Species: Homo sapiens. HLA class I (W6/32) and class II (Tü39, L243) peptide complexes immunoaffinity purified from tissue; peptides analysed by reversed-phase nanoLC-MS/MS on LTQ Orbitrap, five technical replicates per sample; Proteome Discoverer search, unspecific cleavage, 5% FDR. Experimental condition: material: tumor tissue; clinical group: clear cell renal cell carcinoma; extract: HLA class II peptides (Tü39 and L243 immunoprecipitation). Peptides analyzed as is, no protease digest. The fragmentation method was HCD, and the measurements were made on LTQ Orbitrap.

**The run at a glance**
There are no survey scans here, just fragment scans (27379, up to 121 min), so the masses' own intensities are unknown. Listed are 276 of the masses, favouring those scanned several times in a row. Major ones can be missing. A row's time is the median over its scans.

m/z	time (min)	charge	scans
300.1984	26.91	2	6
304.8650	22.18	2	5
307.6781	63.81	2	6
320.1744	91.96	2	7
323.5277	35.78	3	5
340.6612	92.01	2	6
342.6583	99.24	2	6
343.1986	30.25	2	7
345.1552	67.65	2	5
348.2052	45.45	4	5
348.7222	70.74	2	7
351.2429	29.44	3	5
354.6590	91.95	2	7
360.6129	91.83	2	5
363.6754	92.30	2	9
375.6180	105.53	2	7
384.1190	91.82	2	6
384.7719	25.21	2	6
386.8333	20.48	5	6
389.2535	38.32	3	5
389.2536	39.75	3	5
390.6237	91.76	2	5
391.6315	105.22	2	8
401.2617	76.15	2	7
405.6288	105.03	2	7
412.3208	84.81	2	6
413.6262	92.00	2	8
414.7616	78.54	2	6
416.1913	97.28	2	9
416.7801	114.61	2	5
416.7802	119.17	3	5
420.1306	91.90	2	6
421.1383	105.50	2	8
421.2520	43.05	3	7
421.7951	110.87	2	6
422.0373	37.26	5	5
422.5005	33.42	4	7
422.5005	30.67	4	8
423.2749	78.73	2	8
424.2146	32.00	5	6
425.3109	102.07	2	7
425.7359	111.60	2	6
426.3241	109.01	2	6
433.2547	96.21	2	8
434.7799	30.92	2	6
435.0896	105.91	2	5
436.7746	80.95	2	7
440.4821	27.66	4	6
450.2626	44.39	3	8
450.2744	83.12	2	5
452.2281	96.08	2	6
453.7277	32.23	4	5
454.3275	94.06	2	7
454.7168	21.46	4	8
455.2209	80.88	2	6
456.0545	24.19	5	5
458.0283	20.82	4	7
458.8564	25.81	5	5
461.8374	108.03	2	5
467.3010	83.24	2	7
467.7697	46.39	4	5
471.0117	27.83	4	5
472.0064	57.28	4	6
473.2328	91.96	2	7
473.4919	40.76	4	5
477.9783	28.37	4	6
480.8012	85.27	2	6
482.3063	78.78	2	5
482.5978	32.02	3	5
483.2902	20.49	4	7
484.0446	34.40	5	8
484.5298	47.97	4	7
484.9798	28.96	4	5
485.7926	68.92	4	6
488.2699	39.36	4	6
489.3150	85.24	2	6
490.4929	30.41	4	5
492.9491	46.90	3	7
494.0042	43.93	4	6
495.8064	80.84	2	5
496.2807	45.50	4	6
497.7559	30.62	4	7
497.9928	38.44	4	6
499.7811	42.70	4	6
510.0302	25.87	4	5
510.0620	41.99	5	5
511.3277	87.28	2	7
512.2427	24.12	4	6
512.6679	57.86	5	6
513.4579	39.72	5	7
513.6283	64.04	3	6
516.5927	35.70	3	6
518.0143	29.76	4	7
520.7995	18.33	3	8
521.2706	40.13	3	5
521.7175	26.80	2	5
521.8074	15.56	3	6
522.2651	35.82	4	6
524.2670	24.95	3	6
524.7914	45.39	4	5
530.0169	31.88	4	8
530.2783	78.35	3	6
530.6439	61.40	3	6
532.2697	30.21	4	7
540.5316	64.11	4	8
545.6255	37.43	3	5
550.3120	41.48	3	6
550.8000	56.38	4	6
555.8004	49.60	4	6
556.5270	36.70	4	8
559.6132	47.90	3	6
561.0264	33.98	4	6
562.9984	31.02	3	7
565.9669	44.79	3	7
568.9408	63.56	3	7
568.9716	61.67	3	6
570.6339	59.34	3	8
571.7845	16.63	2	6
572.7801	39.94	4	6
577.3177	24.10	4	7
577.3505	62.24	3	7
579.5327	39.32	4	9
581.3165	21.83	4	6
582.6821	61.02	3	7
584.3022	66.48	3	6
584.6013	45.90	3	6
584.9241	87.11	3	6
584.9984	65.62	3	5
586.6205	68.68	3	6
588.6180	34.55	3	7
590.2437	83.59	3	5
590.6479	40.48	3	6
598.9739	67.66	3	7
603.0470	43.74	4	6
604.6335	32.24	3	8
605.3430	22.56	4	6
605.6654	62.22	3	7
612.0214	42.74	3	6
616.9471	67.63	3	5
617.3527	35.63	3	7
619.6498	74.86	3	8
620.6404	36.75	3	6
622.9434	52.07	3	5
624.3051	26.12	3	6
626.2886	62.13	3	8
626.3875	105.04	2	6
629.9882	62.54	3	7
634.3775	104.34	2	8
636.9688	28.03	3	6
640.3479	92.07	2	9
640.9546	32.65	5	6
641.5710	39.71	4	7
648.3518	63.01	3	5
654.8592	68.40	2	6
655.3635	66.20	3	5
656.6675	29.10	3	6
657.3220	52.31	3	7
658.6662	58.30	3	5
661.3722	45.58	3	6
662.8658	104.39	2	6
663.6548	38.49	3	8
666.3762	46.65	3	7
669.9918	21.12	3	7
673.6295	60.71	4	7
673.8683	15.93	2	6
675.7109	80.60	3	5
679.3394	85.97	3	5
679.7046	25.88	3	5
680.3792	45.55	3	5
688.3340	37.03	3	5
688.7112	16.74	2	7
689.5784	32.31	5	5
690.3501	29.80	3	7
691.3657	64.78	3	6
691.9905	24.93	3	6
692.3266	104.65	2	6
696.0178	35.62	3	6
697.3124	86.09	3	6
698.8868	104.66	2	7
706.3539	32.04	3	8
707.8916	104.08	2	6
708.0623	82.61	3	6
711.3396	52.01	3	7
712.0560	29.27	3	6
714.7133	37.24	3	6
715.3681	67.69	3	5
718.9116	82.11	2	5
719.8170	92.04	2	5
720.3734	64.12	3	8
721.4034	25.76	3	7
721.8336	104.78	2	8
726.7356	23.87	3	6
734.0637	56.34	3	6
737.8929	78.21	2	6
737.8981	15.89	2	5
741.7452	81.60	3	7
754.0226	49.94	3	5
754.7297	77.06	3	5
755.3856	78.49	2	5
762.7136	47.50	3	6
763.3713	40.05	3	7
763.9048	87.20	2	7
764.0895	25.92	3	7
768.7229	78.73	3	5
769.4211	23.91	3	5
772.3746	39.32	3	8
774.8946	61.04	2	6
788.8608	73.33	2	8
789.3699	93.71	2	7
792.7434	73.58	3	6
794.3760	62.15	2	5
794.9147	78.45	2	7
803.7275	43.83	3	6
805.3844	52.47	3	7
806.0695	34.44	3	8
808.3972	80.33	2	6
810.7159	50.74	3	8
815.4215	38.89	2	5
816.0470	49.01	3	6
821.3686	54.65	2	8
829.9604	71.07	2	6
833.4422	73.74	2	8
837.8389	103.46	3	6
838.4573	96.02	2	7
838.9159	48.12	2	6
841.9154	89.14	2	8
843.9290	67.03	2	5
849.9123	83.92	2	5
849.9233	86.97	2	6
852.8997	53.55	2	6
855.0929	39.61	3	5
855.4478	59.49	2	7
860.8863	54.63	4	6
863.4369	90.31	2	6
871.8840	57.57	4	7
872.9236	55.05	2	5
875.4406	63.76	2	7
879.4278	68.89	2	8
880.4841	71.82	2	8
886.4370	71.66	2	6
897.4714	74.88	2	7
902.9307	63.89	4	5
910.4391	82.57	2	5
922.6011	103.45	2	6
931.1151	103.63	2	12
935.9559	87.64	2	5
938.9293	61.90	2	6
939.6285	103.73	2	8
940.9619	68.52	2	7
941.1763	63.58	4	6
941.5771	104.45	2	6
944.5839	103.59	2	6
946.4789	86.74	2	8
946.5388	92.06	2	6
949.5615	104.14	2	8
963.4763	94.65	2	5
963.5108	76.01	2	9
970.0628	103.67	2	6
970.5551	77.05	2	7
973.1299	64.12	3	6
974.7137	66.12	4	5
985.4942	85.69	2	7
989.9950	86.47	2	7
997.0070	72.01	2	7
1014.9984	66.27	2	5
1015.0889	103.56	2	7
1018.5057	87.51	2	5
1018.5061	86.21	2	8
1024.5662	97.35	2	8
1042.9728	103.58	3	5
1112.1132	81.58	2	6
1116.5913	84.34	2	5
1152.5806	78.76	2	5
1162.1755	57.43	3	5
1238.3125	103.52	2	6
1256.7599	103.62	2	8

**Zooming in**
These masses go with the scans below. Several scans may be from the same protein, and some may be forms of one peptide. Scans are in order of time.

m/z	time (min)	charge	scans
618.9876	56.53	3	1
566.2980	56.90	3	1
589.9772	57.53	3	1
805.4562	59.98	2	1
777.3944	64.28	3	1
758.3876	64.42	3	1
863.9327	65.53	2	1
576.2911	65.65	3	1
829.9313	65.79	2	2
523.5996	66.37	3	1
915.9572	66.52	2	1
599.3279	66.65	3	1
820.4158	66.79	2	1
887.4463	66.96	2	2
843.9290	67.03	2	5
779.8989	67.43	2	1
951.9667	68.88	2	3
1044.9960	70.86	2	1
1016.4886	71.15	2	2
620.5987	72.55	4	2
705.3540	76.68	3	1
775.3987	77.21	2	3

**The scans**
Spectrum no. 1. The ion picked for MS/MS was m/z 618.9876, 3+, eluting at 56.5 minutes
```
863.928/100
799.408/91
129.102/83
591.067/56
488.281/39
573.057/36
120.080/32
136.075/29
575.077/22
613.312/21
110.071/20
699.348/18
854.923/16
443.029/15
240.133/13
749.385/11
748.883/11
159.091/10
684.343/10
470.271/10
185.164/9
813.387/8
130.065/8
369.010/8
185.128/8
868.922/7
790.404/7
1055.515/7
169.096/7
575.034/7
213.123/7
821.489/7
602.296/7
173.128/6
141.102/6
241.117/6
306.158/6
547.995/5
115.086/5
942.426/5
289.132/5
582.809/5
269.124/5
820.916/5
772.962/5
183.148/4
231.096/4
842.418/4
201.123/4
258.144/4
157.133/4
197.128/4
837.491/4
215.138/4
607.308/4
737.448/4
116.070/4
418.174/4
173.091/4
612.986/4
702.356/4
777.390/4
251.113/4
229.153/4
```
Peaks accounted for:
imm. F	120.08
imm. W	159.09
int TV-CO	173.13
int TV	201.12
int ET	231.10
b2-H2O	240.13
b2-NH3	241.12
b2	258.14
parent-H2O^3	612.99
parent-NH3^3	613.31
y6	684.34
y11^2	699.35
y12^2	748.88
y12^2+i	749.39
y13-H2O^2	790.40
y13^2	799.41
y7	813.39
y14-H2O^2	854.92
y14^2	863.93
y8	942.43
y9	1055.52
Peptide call: KETVWRLEEFGRFAS, firm, 99%
Protein: HLA class II histocompatibility antigen, DR alpha chain (HLA-DRA, P01903)

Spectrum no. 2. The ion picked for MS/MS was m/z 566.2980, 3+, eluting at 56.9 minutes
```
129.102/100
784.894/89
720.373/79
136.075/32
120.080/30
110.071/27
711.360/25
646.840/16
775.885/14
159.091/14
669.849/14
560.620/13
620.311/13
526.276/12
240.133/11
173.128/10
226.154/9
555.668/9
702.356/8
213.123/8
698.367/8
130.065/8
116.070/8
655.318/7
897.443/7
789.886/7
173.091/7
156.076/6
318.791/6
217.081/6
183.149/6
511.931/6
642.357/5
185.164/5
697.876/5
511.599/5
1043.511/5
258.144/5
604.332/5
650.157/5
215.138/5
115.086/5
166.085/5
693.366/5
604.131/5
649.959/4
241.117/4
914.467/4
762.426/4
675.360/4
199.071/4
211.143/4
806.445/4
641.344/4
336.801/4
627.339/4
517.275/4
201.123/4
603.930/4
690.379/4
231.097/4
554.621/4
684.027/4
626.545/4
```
Against scan 1, this peptide measures about 158.07 Da lighter. The peaks in common include that scan's b2. Shifted by that mass, divided by the ion's charge: scan 1's y6 to 526.28 (y4 here), y7 to 655.32 (y5 here), y9 to 897.44 (y7 here), y11^2 to 620.31 (y9^2 here), y12^2 to 669.85 (y10^2 here).
Peaks accounted for:
imm. F	120.08
imm. W	159.09
y1	166.09
int TV-CO	173.13
int TV	201.12
int ET	231.10
b2-H2O	240.13
b2-NH3	241.12
b2	258.14
y4	526.28
parent-NH3^3	560.62
y9^2	620.31
y5	655.32
y10^2	669.85
y11-H2O^2	711.36
y11^2	720.37
y12-H2O^2	775.89
y12^2	784.89
y7	897.44
Peptide call: KETVWRLEEFGRF, firm, 99%
Protein: HLA class II histocompatibility antigen, DR alpha chain (HLA-DRA, P01903)

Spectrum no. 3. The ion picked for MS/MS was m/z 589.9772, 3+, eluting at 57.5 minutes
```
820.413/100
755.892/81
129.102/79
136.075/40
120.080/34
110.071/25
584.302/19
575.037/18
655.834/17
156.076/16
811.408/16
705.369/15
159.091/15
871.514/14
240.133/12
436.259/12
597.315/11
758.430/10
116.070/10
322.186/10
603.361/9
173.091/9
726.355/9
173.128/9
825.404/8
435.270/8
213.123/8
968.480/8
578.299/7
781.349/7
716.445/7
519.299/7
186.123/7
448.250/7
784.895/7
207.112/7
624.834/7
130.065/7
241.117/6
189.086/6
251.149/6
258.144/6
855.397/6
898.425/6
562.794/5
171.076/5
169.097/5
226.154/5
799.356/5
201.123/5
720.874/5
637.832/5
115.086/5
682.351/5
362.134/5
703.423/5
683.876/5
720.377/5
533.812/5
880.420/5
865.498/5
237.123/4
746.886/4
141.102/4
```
Against scan 2, this peptide measures about 71.04 Da heavier. The peaks in common include scan 2's b2. Moved by the same mass, divided by the ion's charge: that scan's y1 to 237.12 (y2 here), y4 to 597.32 (y5 here), y5 to 726.36 (y6 here), y7 to 968.48 (y8 here), y9^2 to 655.83 (y10^2 here).
Peaks accounted for:
imm. F	120.08
imm. W	159.09
int TV-CO	173.13
int TV	201.12
y2	237.12
b2-H2O	240.13
b2-NH3	241.12
b2	258.14
y9^2	562.79
parent-NH3^3	584.30
y5	597.32
y10^2	655.83
y11^2	705.37
y6	726.36
y12-H2O^2	746.89
y12^2	755.89
y13-H2O^2	811.41
y13^2	820.41
y7	855.40
y8	968.48
Peptide call: KETVWRLEEFGRFA, firm, 99%
Protein: HLA class II histocompatibility antigen, DR alpha chain (HLA-DRA, P01903)
Probable second peptide in the scan: ESYAGKYVPAIAHLIH, charge 3, m/z 590.32; its peaks: y1 156.08, y4 519.30, y6 703.42, b7 799.36, y8 871.51, b8 898.43

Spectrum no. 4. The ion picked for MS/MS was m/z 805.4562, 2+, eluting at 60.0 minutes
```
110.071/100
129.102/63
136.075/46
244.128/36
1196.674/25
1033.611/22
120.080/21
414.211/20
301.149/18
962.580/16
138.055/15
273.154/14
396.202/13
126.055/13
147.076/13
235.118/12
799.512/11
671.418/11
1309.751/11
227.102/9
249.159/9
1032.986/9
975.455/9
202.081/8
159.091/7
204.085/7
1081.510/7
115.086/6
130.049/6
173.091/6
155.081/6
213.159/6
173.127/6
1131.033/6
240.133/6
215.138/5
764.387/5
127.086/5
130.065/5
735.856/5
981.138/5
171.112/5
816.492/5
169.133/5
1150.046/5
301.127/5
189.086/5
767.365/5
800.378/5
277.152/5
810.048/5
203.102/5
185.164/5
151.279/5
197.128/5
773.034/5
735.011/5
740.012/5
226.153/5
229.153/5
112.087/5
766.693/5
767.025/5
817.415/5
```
Peaks accounted for:
imm. R-NH3	112.09
y1-NH3	130.05
imm. Y	136.08
y1	147.08
b3	202.08
a4	273.15
b4	301.15
y6	671.42
y7	799.51
y8	962.58
y9	1033.61
y10	1196.67
y11	1309.75
Peptide call: SGGVIYAYKALRALQ, firm, 99%
Protein: Peroxisomal sarcosine oxidase (PIPOX, Q9P0Z9)

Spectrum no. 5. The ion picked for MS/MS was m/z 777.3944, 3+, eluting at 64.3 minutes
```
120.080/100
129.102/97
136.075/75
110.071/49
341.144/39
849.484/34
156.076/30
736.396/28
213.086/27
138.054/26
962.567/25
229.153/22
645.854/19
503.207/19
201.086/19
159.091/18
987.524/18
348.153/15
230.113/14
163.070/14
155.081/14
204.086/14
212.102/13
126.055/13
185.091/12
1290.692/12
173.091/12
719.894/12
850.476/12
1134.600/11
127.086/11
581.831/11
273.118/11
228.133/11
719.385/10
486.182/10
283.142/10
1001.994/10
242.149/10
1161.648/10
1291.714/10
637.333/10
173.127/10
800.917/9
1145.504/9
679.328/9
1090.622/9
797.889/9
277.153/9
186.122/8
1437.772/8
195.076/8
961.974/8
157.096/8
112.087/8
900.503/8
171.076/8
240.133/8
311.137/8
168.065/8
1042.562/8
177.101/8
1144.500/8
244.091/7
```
Peaks accounted for:
imm. H	110.07
imm. F	120.08
imm. Y	136.08
y2	163.07
int AE-CO	173.09
int PD-CO	185.09
int AE	201.09
int NP	212.10
int PD	213.09
int LN	228.13
int IQ	242.15
int DQ	244.09
y3-H2O	273.12
int YL	277.15
int FY-CO	283.14
int FY	311.14
int PDQ	341.14
int AEF	348.15
y5-NH3	486.18
y5	503.21
b5	637.33
b11^2	645.85
b12^2	719.39
b6	736.40
b13^2	800.92
b7	849.48
b8	962.57
b9	1090.62
b10	1161.65
b11	1290.69
b12	1437.77
Peptide call: IKEEHVIIQAEFYLNPDQSG, firm, 99%
Protein: HLA class II histocompatibility antigen, DR alpha chain (HLA-DRA, P01903)

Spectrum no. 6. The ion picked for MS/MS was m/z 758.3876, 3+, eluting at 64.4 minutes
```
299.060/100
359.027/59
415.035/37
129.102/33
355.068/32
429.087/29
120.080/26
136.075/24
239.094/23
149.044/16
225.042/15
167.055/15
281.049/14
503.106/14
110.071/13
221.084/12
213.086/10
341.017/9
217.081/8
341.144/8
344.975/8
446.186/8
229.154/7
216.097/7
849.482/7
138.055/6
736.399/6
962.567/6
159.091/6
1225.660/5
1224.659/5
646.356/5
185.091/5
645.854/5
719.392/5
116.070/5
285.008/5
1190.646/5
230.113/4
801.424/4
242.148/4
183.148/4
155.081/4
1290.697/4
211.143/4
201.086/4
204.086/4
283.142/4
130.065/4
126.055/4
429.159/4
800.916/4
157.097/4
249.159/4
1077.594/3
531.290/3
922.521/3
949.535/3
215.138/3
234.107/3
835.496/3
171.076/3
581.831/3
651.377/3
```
Relative to scan 5, this peptide measures about 57.02 Da lighter. Recurring here: that scan's b6, b7, b8, b11, b11^2, b12^2 and b13^2. Moved by the same mass: that scan's y5 to 446.19 (y4 here).
Peaks accounted for:
imm. H	110.07
imm. F	120.08
imm. Y	136.08
y2-H2O	216.10
y2-NH3	217.08
y2	234.11
y4-NH3	429.16
y4	446.19
b11^2	645.85
b11^2+i	646.36
b12^2	719.39
b6	736.40
b13^2	800.92
b13^2+i	801.42
b7	849.48
b8	962.57
b11	1290.70
Peptide call: IKEEHVIIQAEFYLNPDQS, good, 90%
Protein: HLA class II histocompatibility antigen, DR alpha chain (HLA-DRA, P01903)

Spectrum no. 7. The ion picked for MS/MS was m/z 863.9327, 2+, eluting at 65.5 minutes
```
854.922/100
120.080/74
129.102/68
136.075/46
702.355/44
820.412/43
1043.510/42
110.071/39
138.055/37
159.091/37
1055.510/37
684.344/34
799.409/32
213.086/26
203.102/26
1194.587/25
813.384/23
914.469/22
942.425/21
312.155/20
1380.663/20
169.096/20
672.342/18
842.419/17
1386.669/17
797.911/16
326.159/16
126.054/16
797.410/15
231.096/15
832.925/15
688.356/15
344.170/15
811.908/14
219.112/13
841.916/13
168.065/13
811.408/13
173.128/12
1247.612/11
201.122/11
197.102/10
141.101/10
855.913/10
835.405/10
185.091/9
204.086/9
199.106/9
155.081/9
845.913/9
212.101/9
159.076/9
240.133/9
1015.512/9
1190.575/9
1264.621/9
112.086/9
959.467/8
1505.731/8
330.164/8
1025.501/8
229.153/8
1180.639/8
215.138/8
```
Compared with scan 1, the neutral mass is about 128.09 Da lighter. Shared peaks include that scan's y6, y7, y8, y9 and y13^2.
Peaks accounted for:
imm. R-NH3	112.09
imm. F	120.08
y2-H2O	159.08
imm. W	159.09
int TV-CO	173.13
int TV	201.12
a2	203.10
b2-H2O	213.09
int FA	219.11
b2	231.10
b3-H2O	312.16
b3	330.16
b5	672.34
y6	684.34
b11^2	702.36
y13^2	799.41
b13^2	811.41
b13^2+i	811.91
y7	813.38
parent-H2O^2	854.92
b7	914.47
y8	942.43
a8	1015.51
b8-H2O	1025.50
b8	1043.51
y9	1055.51
b9	1190.58
y10-NH3	1194.59
y11-NH3	1380.66
b11-NH3	1386.67
Peptide call: ETVWRLEEFGRFAS, firm, 99%
Protein: HLA class II histocompatibility antigen, DR alpha chain (HLA-DRA, P01903)

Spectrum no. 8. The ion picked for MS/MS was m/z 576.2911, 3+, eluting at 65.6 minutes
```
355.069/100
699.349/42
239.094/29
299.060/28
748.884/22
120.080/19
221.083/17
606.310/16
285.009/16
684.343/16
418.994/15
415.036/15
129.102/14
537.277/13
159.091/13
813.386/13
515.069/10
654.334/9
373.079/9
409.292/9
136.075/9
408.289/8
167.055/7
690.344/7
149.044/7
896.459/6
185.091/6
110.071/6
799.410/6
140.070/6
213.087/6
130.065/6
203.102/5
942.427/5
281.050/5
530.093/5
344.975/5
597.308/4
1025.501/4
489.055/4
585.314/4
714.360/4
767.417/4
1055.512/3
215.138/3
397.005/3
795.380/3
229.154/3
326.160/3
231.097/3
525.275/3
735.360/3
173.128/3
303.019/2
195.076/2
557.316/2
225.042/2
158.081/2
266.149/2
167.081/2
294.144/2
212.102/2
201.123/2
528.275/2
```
The same neutral mass as scan 7, at another charge and at about the same time. Recurring here: scan 7's b2, y6, y7, y8, y9 and y13^2.
Peaks accounted for:
imm. F	120.08
imm. W	159.09
a2	203.10
b2-H2O	213.09
b2	231.10
int RLEE	528.28
y5	537.28
int WRLE	585.31
y10-H2O^2	597.31
y10^2	606.31
b5-H2O	654.33
y6	684.34
y11-H2O^2	690.34
y11^2	699.35
y12^2	748.88
b6-H2O	767.42
y7-H2O	795.38
y13^2	799.41
y7	813.39
b7-H2O	896.46
y8	942.43
b8-H2O	1025.50
y9	1055.51
Peptide call: ETVWRLEEFGRFAS, firm, 99%
Protein: HLA class II histocompatibility antigen, DR alpha chain (HLA-DRA, P01903)

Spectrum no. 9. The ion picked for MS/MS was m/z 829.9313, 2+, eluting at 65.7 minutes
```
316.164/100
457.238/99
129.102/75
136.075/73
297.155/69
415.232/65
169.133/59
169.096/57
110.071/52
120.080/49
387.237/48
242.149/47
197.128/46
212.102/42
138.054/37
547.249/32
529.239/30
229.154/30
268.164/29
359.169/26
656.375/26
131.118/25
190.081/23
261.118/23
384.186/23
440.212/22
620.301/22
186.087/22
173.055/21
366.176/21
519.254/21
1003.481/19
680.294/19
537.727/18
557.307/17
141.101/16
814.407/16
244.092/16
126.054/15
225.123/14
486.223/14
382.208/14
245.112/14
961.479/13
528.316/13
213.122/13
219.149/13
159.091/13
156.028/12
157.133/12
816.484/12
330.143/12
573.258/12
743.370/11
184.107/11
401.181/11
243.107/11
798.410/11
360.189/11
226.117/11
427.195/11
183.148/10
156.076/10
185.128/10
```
Peaks accounted for:
imm. F	120.08
imm. Y	136.08
y2-NH3	173.06
y2	190.08
b2-NH3	225.12
b2	242.15
y3-H2O	243.11
y3-NH3	244.09
y3	261.12
int VPA	268.16
int QPA	297.16
int PAF	316.16
y4	360.19
int PVAN	382.21
int PAQS	384.19
int PAFV	415.23
y5-NH3	440.21
y5	457.24
int PAQSY	547.25
b5	557.31
y6	620.30
b6	656.38
y10	1003.48
Peptide call: LQPAFVPAQSYPVANG, firm, 99%
Protein: Protein numb homolog (NUMB, P49757)

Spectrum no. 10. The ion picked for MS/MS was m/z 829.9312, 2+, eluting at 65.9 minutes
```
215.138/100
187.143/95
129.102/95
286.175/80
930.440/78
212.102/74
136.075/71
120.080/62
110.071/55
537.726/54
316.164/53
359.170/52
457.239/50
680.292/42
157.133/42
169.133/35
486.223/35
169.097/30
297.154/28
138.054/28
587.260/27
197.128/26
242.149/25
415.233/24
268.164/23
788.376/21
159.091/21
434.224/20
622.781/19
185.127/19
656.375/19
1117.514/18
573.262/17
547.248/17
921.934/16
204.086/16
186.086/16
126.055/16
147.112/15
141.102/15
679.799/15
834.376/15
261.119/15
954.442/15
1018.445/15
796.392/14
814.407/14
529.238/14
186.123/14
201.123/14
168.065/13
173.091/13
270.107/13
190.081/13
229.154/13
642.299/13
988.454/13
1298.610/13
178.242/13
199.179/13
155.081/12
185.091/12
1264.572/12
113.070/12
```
The same precursor as scan 9 and at about the same time. Recurring here: that scan's b2, b6, y2, y3 and y5.
Peaks accounted for:
imm. F	120.08
imm. Y	136.08
y2	190.08
b2	242.15
y3	261.12
y5	457.24
b6	656.38
Peptide call: LQPAFVPAQSYPVANG, good, 90%
Protein: Protein numb homolog (NUMB, P49757)

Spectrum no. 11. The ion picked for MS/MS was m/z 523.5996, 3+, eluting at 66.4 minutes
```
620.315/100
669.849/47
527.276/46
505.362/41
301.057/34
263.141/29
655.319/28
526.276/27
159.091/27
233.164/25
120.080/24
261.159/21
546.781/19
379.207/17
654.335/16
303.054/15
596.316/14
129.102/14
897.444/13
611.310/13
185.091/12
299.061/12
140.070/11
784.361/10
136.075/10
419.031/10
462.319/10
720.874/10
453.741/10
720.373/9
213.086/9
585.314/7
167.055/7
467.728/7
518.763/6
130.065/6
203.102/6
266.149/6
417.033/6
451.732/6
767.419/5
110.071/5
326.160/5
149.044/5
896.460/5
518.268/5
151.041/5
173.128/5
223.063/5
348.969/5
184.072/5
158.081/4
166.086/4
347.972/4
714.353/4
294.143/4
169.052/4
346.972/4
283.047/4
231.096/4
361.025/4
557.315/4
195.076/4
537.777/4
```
Against scan 2, the neutral mass is about 128.10 Da lighter. Shared peaks include scan 2's y1, y4, y5, y7, y9^2, y10^2 and y11^2.
Peaks accounted for:
imm. F	120.08
imm. W	159.09
y1	166.09
a2	203.10
b2-H2O	213.09
b2	231.10
y3	379.21
y8-H2O^2	518.27
y8-NH3^2	518.76
y4	526.28
y8^2	527.28
int WRLE	585.31
y9-H2O^2	611.31
y9^2	620.32
b5-H2O	654.34
y5	655.32
y10^2	669.85
y11^2	720.37
y11^2+i	720.87
b6-H2O	767.42
y6	784.36
b7-H2O	896.46
y7	897.44
Peptide call: ETVWRLEEFGRF, firm, 99%
Protein: HLA class II histocompatibility antigen, DR alpha chain (HLA-DRA, P01903)

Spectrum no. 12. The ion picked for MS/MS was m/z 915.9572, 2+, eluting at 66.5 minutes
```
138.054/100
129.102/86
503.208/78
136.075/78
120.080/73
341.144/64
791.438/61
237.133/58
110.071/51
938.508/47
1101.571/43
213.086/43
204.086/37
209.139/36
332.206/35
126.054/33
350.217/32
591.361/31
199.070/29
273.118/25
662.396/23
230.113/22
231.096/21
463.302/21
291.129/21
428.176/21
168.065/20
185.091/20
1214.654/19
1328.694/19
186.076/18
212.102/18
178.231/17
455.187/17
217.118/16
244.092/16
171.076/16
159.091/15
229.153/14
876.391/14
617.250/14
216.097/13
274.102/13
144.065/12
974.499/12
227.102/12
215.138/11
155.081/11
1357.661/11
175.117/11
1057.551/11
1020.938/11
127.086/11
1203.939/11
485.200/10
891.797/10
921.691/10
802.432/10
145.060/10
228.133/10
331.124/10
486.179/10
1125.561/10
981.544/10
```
Compared with scan 5, the neutral mass is about 499.26 Da lighter. The peaks in common include that scan's y5. Shifted by that mass: that scan's b6 to 237.13 (b2 here), b7 to 350.22 (b3 here), b8 to 463.30 (b4 here), b9 to 591.36 (b5 here), b10 to 662.40 (b6 here).
Peaks accounted for:
imm. H	110.07
imm. F	120.08
imm. Y	136.08
y2-H2O	145.06
int PD-CO	185.09
a2	209.14
int NP	212.10
int PD	213.09
int QS	216.10
int LN	228.13
b2	237.13
int DQ	244.09
y3-H2O	273.12
y3-NH3	274.10
y3	291.13
int DQS	331.12
b3-H2O	332.21
int PDQ	341.14
b3	350.22
int PDQS	428.18
int NPDQ	455.19
b4	463.30
y5-H2O	485.20
y5-NH3	486.18
y5	503.21
b5	591.36
y6	617.25
b6	662.40
b7	791.44
b8	938.51
b9	1101.57
b10	1214.65
b11	1328.69
Peptide call: HVIIQAEFYLNPDQSG, firm, 99%
Protein: HLA class II histocompatibility antigen, DR alpha chain (HLA-DRA, P01903)

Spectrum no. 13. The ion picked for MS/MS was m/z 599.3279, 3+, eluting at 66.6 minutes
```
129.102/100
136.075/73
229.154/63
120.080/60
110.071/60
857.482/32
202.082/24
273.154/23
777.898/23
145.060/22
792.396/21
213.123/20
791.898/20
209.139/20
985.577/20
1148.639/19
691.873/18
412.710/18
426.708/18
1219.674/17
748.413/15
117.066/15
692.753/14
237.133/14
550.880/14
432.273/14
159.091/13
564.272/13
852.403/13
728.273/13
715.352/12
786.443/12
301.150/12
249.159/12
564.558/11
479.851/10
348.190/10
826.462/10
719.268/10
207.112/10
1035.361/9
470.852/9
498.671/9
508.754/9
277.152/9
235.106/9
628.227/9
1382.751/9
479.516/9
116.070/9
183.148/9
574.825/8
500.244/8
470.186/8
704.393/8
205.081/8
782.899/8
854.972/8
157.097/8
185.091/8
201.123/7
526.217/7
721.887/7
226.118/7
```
Against scan 4, this peptide measures about 186.06 Da heavier. The peaks in common include scan 4's b3 and b4. Moved by the same mass: that scan's y6 to 857.48 (y8 here), y7 to 985.58 (y9 here), y8 to 1148.64 (y10 here), y9 to 1219.67 (y11 here), y10 to 1382.75 (y12 here).
Peaks accounted for:
a2	117.07
imm. Y	136.08
b2	145.06
b3	202.08
y2	205.08
a4	273.15
b4	301.15
int IYA	348.19
y10^2	574.83
y12^2	691.87
y13^2	748.41
y7	786.44
y15^2	826.46
y16^2	854.97
y8	857.48
y9	985.58
y10	1148.64
y11	1219.67
y12	1382.75
Peptide call: SGGVIYAYKALRALQDA, firm, 99%
Protein: Peroxisomal sarcosine oxidase (PIPOX, Q9P0Z9)

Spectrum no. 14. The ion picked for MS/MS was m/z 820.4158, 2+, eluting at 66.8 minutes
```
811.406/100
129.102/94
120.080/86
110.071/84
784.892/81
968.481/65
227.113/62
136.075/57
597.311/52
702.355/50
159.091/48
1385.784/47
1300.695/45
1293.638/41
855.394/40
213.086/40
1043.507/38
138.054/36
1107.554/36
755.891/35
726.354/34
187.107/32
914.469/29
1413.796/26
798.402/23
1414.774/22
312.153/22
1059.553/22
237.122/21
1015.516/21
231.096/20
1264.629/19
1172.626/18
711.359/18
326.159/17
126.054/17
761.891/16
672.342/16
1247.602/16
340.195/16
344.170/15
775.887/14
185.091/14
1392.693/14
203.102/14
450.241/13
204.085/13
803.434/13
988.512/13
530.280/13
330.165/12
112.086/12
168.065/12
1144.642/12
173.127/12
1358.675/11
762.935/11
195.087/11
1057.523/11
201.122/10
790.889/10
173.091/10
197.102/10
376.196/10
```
Relative to scan 11, this peptide measures about 71.04 Da heavier. Recurring here: that scan's b2. Shifted by that mass: scan 11's y1 to 237.12 (y2 here), y3 to 450.24 (y4 here), y4 to 597.31 (y5 here), y5 to 726.35 (y6 here), y6 to 855.39 (y7 here).
Peaks accounted for:
imm. R-NH3	112.09
imm. F	120.08
imm. W	159.09
int TV-CO	173.13
int TV	201.12
a2	203.10
b2-H2O	213.09
b2	231.10
y2	237.12
b3-H2O	312.15
b3	330.17
y3-NH3	376.20
y4	450.24
y5	597.31
b5	672.34
b11^2	702.36
y6	726.35
y12^2	755.89
b12^2	775.89
parent-H2O^2	811.41
y7	855.39
b7	914.47
y8	968.48
a8	1015.52
b8	1043.51
y9-NH3	1107.55
b10	1247.60
y10-NH3	1293.64
y11-NH3	1392.69
Peptide call: ETVWRLEEFGRFA, firm, 99%
Protein: HLA class II histocompatibility antigen, DR alpha chain (HLA-DRA, P01903)

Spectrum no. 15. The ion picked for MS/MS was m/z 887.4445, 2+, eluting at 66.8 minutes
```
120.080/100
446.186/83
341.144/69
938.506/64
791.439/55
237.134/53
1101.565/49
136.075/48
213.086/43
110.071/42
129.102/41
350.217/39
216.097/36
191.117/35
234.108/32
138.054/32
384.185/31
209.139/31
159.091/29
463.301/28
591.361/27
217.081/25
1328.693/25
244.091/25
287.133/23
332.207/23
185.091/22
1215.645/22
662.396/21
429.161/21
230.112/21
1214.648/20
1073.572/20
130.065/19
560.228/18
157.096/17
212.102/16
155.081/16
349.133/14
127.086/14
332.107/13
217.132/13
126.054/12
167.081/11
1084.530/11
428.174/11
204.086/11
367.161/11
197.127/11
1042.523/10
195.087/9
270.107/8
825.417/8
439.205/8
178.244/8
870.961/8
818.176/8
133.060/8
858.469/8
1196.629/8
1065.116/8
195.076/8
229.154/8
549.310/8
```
Compared with scan 12, this peptide measures about 57.03 Da lighter. The peaks in common include scan 12's b4, b5, b6, b7, b8, b9, b10 and b11. Shifted by that mass: that scan's y3 to 234.11 (y2 here), y5 to 446.19 (y4 here), y6 to 560.23 (y5 here).
Peaks accounted for:
imm. H	110.07
imm. F	120.08
imm. Y	136.08
int PD-CO	185.09
a2	209.14
int NP	212.10
int PD	213.09
y2-H2O	216.10
y2-NH3	217.08
y2	234.11
b2	237.13
int DQ	244.09
y3-NH3	332.11
b3-H2O	332.21
int PDQ	341.14
y3	349.13
b3	350.22
y4-H2O	428.17
y4-NH3	429.16
y4	446.19
b4	463.30
y5	560.23
b5	591.36
b6	662.40
b7	791.44
b8	938.51
a9	1073.57
b9	1101.57
b10	1214.65
b10+i	1215.65
b11	1328.69
Peptide call: HVIIQAEFYLNPDQS, firm, 99%
Protein: HLA class II histocompatibility antigen, DR alpha chain (HLA-DRA, P01903)

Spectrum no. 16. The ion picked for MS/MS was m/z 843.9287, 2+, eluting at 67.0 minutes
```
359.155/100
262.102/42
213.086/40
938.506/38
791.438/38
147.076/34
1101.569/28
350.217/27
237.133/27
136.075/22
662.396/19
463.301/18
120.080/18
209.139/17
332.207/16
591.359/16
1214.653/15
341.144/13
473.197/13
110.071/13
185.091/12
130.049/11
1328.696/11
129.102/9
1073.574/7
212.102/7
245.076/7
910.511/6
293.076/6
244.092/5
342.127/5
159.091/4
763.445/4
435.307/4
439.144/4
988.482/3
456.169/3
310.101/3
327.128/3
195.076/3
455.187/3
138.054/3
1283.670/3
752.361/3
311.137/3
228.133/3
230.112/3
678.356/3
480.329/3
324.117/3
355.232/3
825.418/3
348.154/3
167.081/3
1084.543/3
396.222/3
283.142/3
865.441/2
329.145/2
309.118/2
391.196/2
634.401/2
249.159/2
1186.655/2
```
Compared with scan 15, the neutral mass is about 87.03 Da lighter. The peaks in common include scan 15's b4, b5, b6, b7, b8, b9, b10 and b11. Shifted by that mass: scan 15's y2 to 147.08 (y1 here), y3 to 262.10 (y2 here), y4 to 359.16 (y3 here), y5 to 473.20 (y4 here).
Peaks accounted for:
imm. H	110.07
imm. F	120.08
y1-NH3	130.05
imm. Y	136.08
y1	147.08
int PD-CO	185.09
a2	209.14
int NP	212.10
int PD	213.09
int LN	228.13
b2	237.13
y2-H2O	244.09
y2-NH3	245.08
y2	262.10
int FY-CO	283.14
int FY	311.14
int NPD	327.13
int QAE	329.15
b3-H2O	332.21
y3-H2O	341.14
y3-NH3	342.13
int AEF	348.15
b3	350.22
int IIQ	355.23
y3	359.16
int YLN	391.20
b7^2	396.22
a4	435.31
y4-H2O	455.19
y4-NH3	456.17
b4	463.30
y4	473.20
b5	591.36
a6	634.40
b6	662.40
a7	763.45
b7	791.44
a8	910.51
b8	938.51
a9	1073.57
b9-NH3	1084.54
b9	1101.57
a10	1186.66
b10	1214.65
b11	1328.70
Peptide call: HVIIQAEFYLNPDQ, firm, 99%
Protein: HLA class II histocompatibility antigen, DR alpha chain (HLA-DRA, P01903)

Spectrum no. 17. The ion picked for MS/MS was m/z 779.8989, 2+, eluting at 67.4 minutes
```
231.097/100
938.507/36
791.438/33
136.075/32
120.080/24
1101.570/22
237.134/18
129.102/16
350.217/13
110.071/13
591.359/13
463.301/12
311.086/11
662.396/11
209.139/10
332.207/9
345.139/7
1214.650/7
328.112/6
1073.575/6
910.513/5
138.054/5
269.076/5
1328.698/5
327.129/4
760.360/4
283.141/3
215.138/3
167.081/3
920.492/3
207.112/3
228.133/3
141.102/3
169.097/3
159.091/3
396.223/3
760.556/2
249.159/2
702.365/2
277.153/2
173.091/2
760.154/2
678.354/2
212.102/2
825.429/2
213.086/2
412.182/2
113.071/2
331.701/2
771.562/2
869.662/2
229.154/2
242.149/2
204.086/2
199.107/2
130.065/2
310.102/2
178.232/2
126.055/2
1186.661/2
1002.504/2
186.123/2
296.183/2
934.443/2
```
Relative to scan 16, the neutral mass is about 128.06 Da lighter. Shared peaks include scan 16's b5, b6, b7, b7^2, b8, b9, b10 and b11. Shifted by that mass: that scan's y3 to 231.10 (y2 here), y4 to 345.14 (y3 here).
Peaks accounted for:
imm. H	110.07
imm. F	120.08
imm. Y	136.08
a2	209.14
int NP	212.10
y2-H2O	213.09
int LN	228.13
y2	231.10
b2	237.13
int IQ	242.15
int YL-CO	249.16
int YL	277.15
y3-H2O	327.13
y3-NH3	328.11
b6^2	331.70
b3-H2O	332.21
y3	345.14
b3	350.22
b7^2	396.22
b4	463.30
b5	591.36
b6	662.40
b7	791.44
a8	910.51
b8-H2O	920.49
b8	938.51
a9	1073.58
b9	1101.57
a10	1186.66
b10	1214.65
b11	1328.70
Peptide call: HVIIQAEFYLNPD, firm, 99%
Protein: HLA class II histocompatibility antigen, DR alpha chain (HLA-DRA, P01903)

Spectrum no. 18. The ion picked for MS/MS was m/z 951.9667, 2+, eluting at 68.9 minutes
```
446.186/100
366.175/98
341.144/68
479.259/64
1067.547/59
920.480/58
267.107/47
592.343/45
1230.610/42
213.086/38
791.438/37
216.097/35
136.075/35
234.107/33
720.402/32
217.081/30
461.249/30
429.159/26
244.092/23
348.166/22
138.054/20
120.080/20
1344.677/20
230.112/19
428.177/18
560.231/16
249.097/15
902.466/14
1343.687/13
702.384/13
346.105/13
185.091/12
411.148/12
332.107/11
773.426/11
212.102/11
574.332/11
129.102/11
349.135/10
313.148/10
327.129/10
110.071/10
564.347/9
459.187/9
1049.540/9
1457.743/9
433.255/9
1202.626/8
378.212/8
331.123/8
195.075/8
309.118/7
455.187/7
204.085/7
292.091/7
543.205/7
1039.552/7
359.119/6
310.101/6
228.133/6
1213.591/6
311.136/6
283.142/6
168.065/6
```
Compared with scan 15, the neutral mass is about 129.04 Da heavier. Shared peaks include scan 15's y2, y3, y4 and y5. Moved by the same mass: scan 15's b2 to 366.18 (b3 here), b3 to 479.26 (b4 here), b4 to 592.34 (b5 here), b5 to 720.40 (b6 here), b6 to 791.44 (b7 here).
Peaks accounted for:
imm. H	110.07
imm. F	120.08
imm. Y	136.08
int PD-CO	185.09
int NP	212.10
int PD	213.09
y2-H2O	216.10
y2-NH3	217.08
int LN	228.13
y2	234.11
int DQ	244.09
b2-H2O	249.10
b2	267.11
int FY-CO	283.14
int FY	311.14
int NPD	327.13
y3-H2O	331.12
y3-NH3	332.11
int PDQ	341.14
b3-H2O	348.17
y3	349.14
b3	366.18
y4-H2O	428.18
y4-NH3	429.16
y4	446.19
int NPDQ	455.19
b4-H2O	461.25
b4	479.26
y5-NH3	543.21
y5	560.23
a5	564.35
b5-H2O	574.33
b5	592.34
b6-H2O	702.38
b6	720.40
b7-H2O	773.43
b7	791.44
b8-H2O	902.47
b8	920.48
a9	1039.55
b9-H2O	1049.54
b9	1067.55
b10-NH3	1213.59
b10	1230.61
b11	1343.69
b12	1457.74
Peptide call: EHVIIQAEFYLNPDQS, firm, 99%
Protein: HLA class II histocompatibility antigen, DR alpha chain (HLA-DRA, P01903)

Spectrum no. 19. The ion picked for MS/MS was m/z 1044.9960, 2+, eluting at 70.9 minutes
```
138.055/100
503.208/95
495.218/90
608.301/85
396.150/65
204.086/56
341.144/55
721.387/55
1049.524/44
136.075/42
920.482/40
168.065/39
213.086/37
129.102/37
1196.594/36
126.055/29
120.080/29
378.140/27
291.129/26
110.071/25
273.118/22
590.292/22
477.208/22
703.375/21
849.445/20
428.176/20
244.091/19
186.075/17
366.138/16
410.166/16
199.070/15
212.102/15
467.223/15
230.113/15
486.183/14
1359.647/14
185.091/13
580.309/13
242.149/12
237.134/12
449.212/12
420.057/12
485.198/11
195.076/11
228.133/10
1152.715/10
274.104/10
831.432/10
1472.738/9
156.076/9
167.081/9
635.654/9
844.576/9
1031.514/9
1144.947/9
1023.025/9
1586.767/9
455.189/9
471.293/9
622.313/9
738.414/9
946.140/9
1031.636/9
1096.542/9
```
Against scan 5, the neutral mass is about 241.18 Da lighter. Shared peaks include that scan's y5. Shifted by that mass: scan 5's b5 to 396.15 (b3 here), b6 to 495.22 (b4 here), b7 to 608.30 (b5 here), b8 to 721.39 (b6 here), b9 to 849.45 (b7 here).
Peaks accounted for:
imm. H	110.07
imm. F	120.08
imm. Y	136.08
int PD-CO	185.09
int NP	212.10
int PD	213.09
int LN	228.13
int HV	237.13
int IQ	242.15
int DQ	244.09
y3-H2O	273.12
y3-NH3	274.10
y3	291.13
int PDQ	341.14
b3-H2O	378.14
b3	396.15
int PDQS	428.18
int NPDQ	455.19
a4	467.22
b4-H2O	477.21
y5-H2O	485.20
y5-NH3	486.18
b4	495.22
y5	503.21
a5	580.31
b5-H2O	590.29
b5	608.30
b6-H2O	703.38
b6	721.39
b7-H2O	831.43
b7	849.45
b8	920.48
b9-H2O	1031.51
b9	1049.52
b10	1196.59
b11	1359.65
b12	1472.74
b13	1586.77
Peptide call: EEHVIIQAEFYLNPDQSG, firm, 99%
Protein: HLA class II histocompatibility antigen, DR alpha chain (HLA-DRA, P01903)

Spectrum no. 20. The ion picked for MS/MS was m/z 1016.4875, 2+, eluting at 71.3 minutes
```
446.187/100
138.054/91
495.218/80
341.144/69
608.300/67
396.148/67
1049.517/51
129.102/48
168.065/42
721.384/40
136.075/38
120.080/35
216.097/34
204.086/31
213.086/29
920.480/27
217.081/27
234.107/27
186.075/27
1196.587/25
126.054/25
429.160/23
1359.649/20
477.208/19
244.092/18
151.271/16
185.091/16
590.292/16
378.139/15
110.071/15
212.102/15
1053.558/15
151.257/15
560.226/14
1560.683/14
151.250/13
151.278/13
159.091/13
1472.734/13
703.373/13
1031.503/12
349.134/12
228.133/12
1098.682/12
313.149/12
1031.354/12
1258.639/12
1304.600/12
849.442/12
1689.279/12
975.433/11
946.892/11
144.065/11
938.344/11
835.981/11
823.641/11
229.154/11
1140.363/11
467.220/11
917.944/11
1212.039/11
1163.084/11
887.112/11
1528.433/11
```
Relative to scan 19, this peptide measures about 57.02 Da lighter. The peaks in common include scan 19's b5, b6, b7, b8, b9, b10, b11 and b12. Shifted by that mass: scan 19's y3 to 234.11 (y2 here), y5 to 446.19 (y4 here).
Peaks accounted for:
imm. H	110.07
imm. F	120.08
imm. Y	136.08
int PD-CO	185.09
int NP	212.10
int PD	213.09
y2-H2O	216.10
y2-NH3	217.08
int LN	228.13
y2	234.11
int DQ	244.09
int PDQ	341.14
y3	349.13
b3-H2O	378.14
b3	396.15
y4-NH3	429.16
y4	446.19
a4	467.22
b4-H2O	477.21
b4	495.22
y5	560.23
b5-H2O	590.29
b5	608.30
b6-H2O	703.37
b6	721.38
b7	849.44
b8	920.48
b9-H2O	1031.50
b9	1049.52
b10	1196.59
b11	1359.65
b12	1472.73
Peptide call: EEHVIIQAEFYLNPDQS, firm, 99%
Protein: HLA class II histocompatibility antigen, DR alpha chain (HLA-DRA, P01903)

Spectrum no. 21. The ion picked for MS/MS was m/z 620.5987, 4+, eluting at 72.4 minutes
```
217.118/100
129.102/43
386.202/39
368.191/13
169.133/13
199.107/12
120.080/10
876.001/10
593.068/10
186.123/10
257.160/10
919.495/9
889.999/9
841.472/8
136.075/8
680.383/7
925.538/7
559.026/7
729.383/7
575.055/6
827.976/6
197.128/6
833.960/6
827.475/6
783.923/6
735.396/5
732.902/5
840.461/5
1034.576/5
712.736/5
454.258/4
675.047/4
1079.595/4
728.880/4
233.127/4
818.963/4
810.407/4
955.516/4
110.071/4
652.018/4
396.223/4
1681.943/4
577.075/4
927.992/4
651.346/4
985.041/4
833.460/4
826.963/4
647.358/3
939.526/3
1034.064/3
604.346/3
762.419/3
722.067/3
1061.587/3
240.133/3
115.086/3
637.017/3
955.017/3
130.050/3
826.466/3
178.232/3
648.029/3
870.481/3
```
Peaks accounted for:
imm. F	120.08
imm. Y	136.08
b4	396.22
b10^2	604.35
b12^2	735.40
b14^2	841.47
b15^2	890.00
b16^2	939.53
y17-NH3^2	1034.06
b9-H2O	1061.59
b9	1079.60
b14	1681.94
Peptide call: PGLQIWRVEKFDLVPVPPNLY-[Amidated], fair, 80%
Protein: Gelsolin (GSN, Q3SX14, Bos taurus), a common contaminant, if the peptide is right

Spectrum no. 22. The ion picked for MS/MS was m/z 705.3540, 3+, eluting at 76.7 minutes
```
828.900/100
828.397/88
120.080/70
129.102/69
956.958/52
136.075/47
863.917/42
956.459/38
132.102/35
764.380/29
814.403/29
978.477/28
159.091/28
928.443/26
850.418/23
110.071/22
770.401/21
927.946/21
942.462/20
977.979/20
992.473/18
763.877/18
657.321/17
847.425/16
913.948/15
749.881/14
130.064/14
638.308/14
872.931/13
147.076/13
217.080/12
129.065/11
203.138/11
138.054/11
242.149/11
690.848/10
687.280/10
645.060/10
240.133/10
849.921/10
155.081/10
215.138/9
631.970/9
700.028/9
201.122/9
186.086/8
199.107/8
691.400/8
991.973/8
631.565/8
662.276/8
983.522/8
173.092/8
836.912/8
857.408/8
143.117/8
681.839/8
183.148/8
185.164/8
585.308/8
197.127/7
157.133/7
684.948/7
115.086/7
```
Peaks accounted for:
imm. F	120.08
y1	132.10
imm. W	159.09
y2	203.14
y3-H2O	242.15
b4	585.31
b10-NH3^2	638.31
b12^2	763.88
b12^2+i	764.38
b13^2	828.40
b13^2+i	828.90
b14^2	863.92
b15^2	927.95
b15^2+i	928.44
b16^2	956.46
b16^2+i	956.96
b17^2	991.97
b17^2+i	992.47
Peptide call: WRLEEFGRFASFEAQGAL, good, 90%
Protein: HLA class II histocompatibility antigen, DR alpha chain (HLA-DRA, P01903)

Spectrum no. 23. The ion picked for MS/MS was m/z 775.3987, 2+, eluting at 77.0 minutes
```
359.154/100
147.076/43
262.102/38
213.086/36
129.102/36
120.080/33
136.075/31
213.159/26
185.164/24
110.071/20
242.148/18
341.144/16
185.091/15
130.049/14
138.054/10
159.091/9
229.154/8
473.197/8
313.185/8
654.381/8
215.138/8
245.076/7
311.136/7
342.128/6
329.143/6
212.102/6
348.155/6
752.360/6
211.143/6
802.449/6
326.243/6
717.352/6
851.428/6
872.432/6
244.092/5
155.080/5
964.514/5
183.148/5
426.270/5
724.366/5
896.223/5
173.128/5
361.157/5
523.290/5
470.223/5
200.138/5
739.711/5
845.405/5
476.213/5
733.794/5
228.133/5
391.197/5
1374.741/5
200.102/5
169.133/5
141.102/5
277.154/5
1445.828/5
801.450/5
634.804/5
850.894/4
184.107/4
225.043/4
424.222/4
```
Compared with scan 16, this peptide measures about 137.06 Da lighter. The peaks in common include scan 16's y1, y2, y3 and y4. Shifted by that mass: that scan's b3 to 213.16 (b2 here), b4 to 326.24 (b3 here), b7 to 654.38 (b6 here), b8 to 801.45 (b7 here), b9 to 964.51 (b8 here).
Peaks accounted for:
imm. F	120.08
y1-NH3	130.05
imm. Y	136.08
y1	147.08
int NP-CO	184.11
int PD-CO	185.09
a2	185.16
int QA	200.10
int LN-CO	200.14
int NP	212.10
int PD	213.09
b2	213.16
int LN	228.13
int IQ	242.15
y2-H2O	244.09
y2-NH3	245.08
y2	262.10
int YL	277.15
int FY	311.14
int IQA	313.19
b3	326.24
int QAE	329.14
y3-H2O	341.14
y3-NH3	342.13
int AEF	348.16
y3	359.15
int YLN	391.20
int FYL	424.22
int IIQA	426.27
y4	473.20
int QAEF	476.21
b6	654.38
b7	801.45
b8	964.51
Peptide call: VIIQAEFYLNPDQ, firm, 99%
Protein: HLA class II histocompatibility antigen, DR alpha chain (HLA-DRA, P01903)

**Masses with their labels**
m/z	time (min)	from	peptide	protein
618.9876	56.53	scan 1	KETVWRLEEFGRFAS	HLA-DRA
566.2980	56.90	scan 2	KETVWRLEEFGRF	HLA-DRA
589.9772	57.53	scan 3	KETVWRLEEFGRFA	HLA-DRA
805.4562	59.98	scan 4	SGGVIYAYKALRALQ	PIPOX
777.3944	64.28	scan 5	IKEEHVIIQAEFYLNPDQSG	HLA-DRA
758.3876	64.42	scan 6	IKEEHVIIQAEFYLNPDQS	HLA-DRA
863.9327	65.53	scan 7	ETVWRLEEFGRFAS	HLA-DRA
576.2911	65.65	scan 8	ETVWRLEEFGRFAS	HLA-DRA
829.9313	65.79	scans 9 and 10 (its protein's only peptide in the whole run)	LQPAFVPAQSYPVANG	NUMB (rests on one peptide)
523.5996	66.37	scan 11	ETVWRLEEFGRF	HLA-DRA
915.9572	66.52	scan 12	HVIIQAEFYLNPDQSG	HLA-DRA
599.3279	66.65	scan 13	SGGVIYAYKALRALQDA	PIPOX
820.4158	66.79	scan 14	ETVWRLEEFGRFA	HLA-DRA
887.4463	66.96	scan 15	HVIIQAEFYLNPDQS	HLA-DRA
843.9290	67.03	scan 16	HVIIQAEFYLNPDQ	HLA-DRA
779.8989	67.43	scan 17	HVIIQAEFYLNPD	HLA-DRA
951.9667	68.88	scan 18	EHVIIQAEFYLNPDQS	HLA-DRA
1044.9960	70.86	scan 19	EEHVIIQAEFYLNPDQSG	HLA-DRA
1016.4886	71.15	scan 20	EEHVIIQAEFYLNPDQS	HLA-DRA
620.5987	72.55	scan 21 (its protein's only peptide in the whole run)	PGLQIWRVEKFDLVPVPPNLY-[Amidated] (uncertain)	GSN of Bos taurus, a contaminant, if the peptide is right (rests on one peptide)
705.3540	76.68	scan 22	WRLEEFGRFASFEAQGAL	HLA-DRA
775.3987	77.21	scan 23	VIIQAEFYLNPDQ	HLA-DRA

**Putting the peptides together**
- Scans 1, 2, 3, 5, 6, 7, 8, 11, 12, 14, 15, 16, 17, 18, 19, 20, 22 and 23: 17 peptides of HLA class II histocompatibility antigen, DR alpha chain (HLA-DRA, P01903). These scans cover residues 26-45 and 64-85 of its 254 residues.
- Scans 4 and 13: 2 peptides of Peroxisomal sarcosine oxidase (PIPOX, Q9P0Z9). These scans cover residues 145-161 of its 390 residues.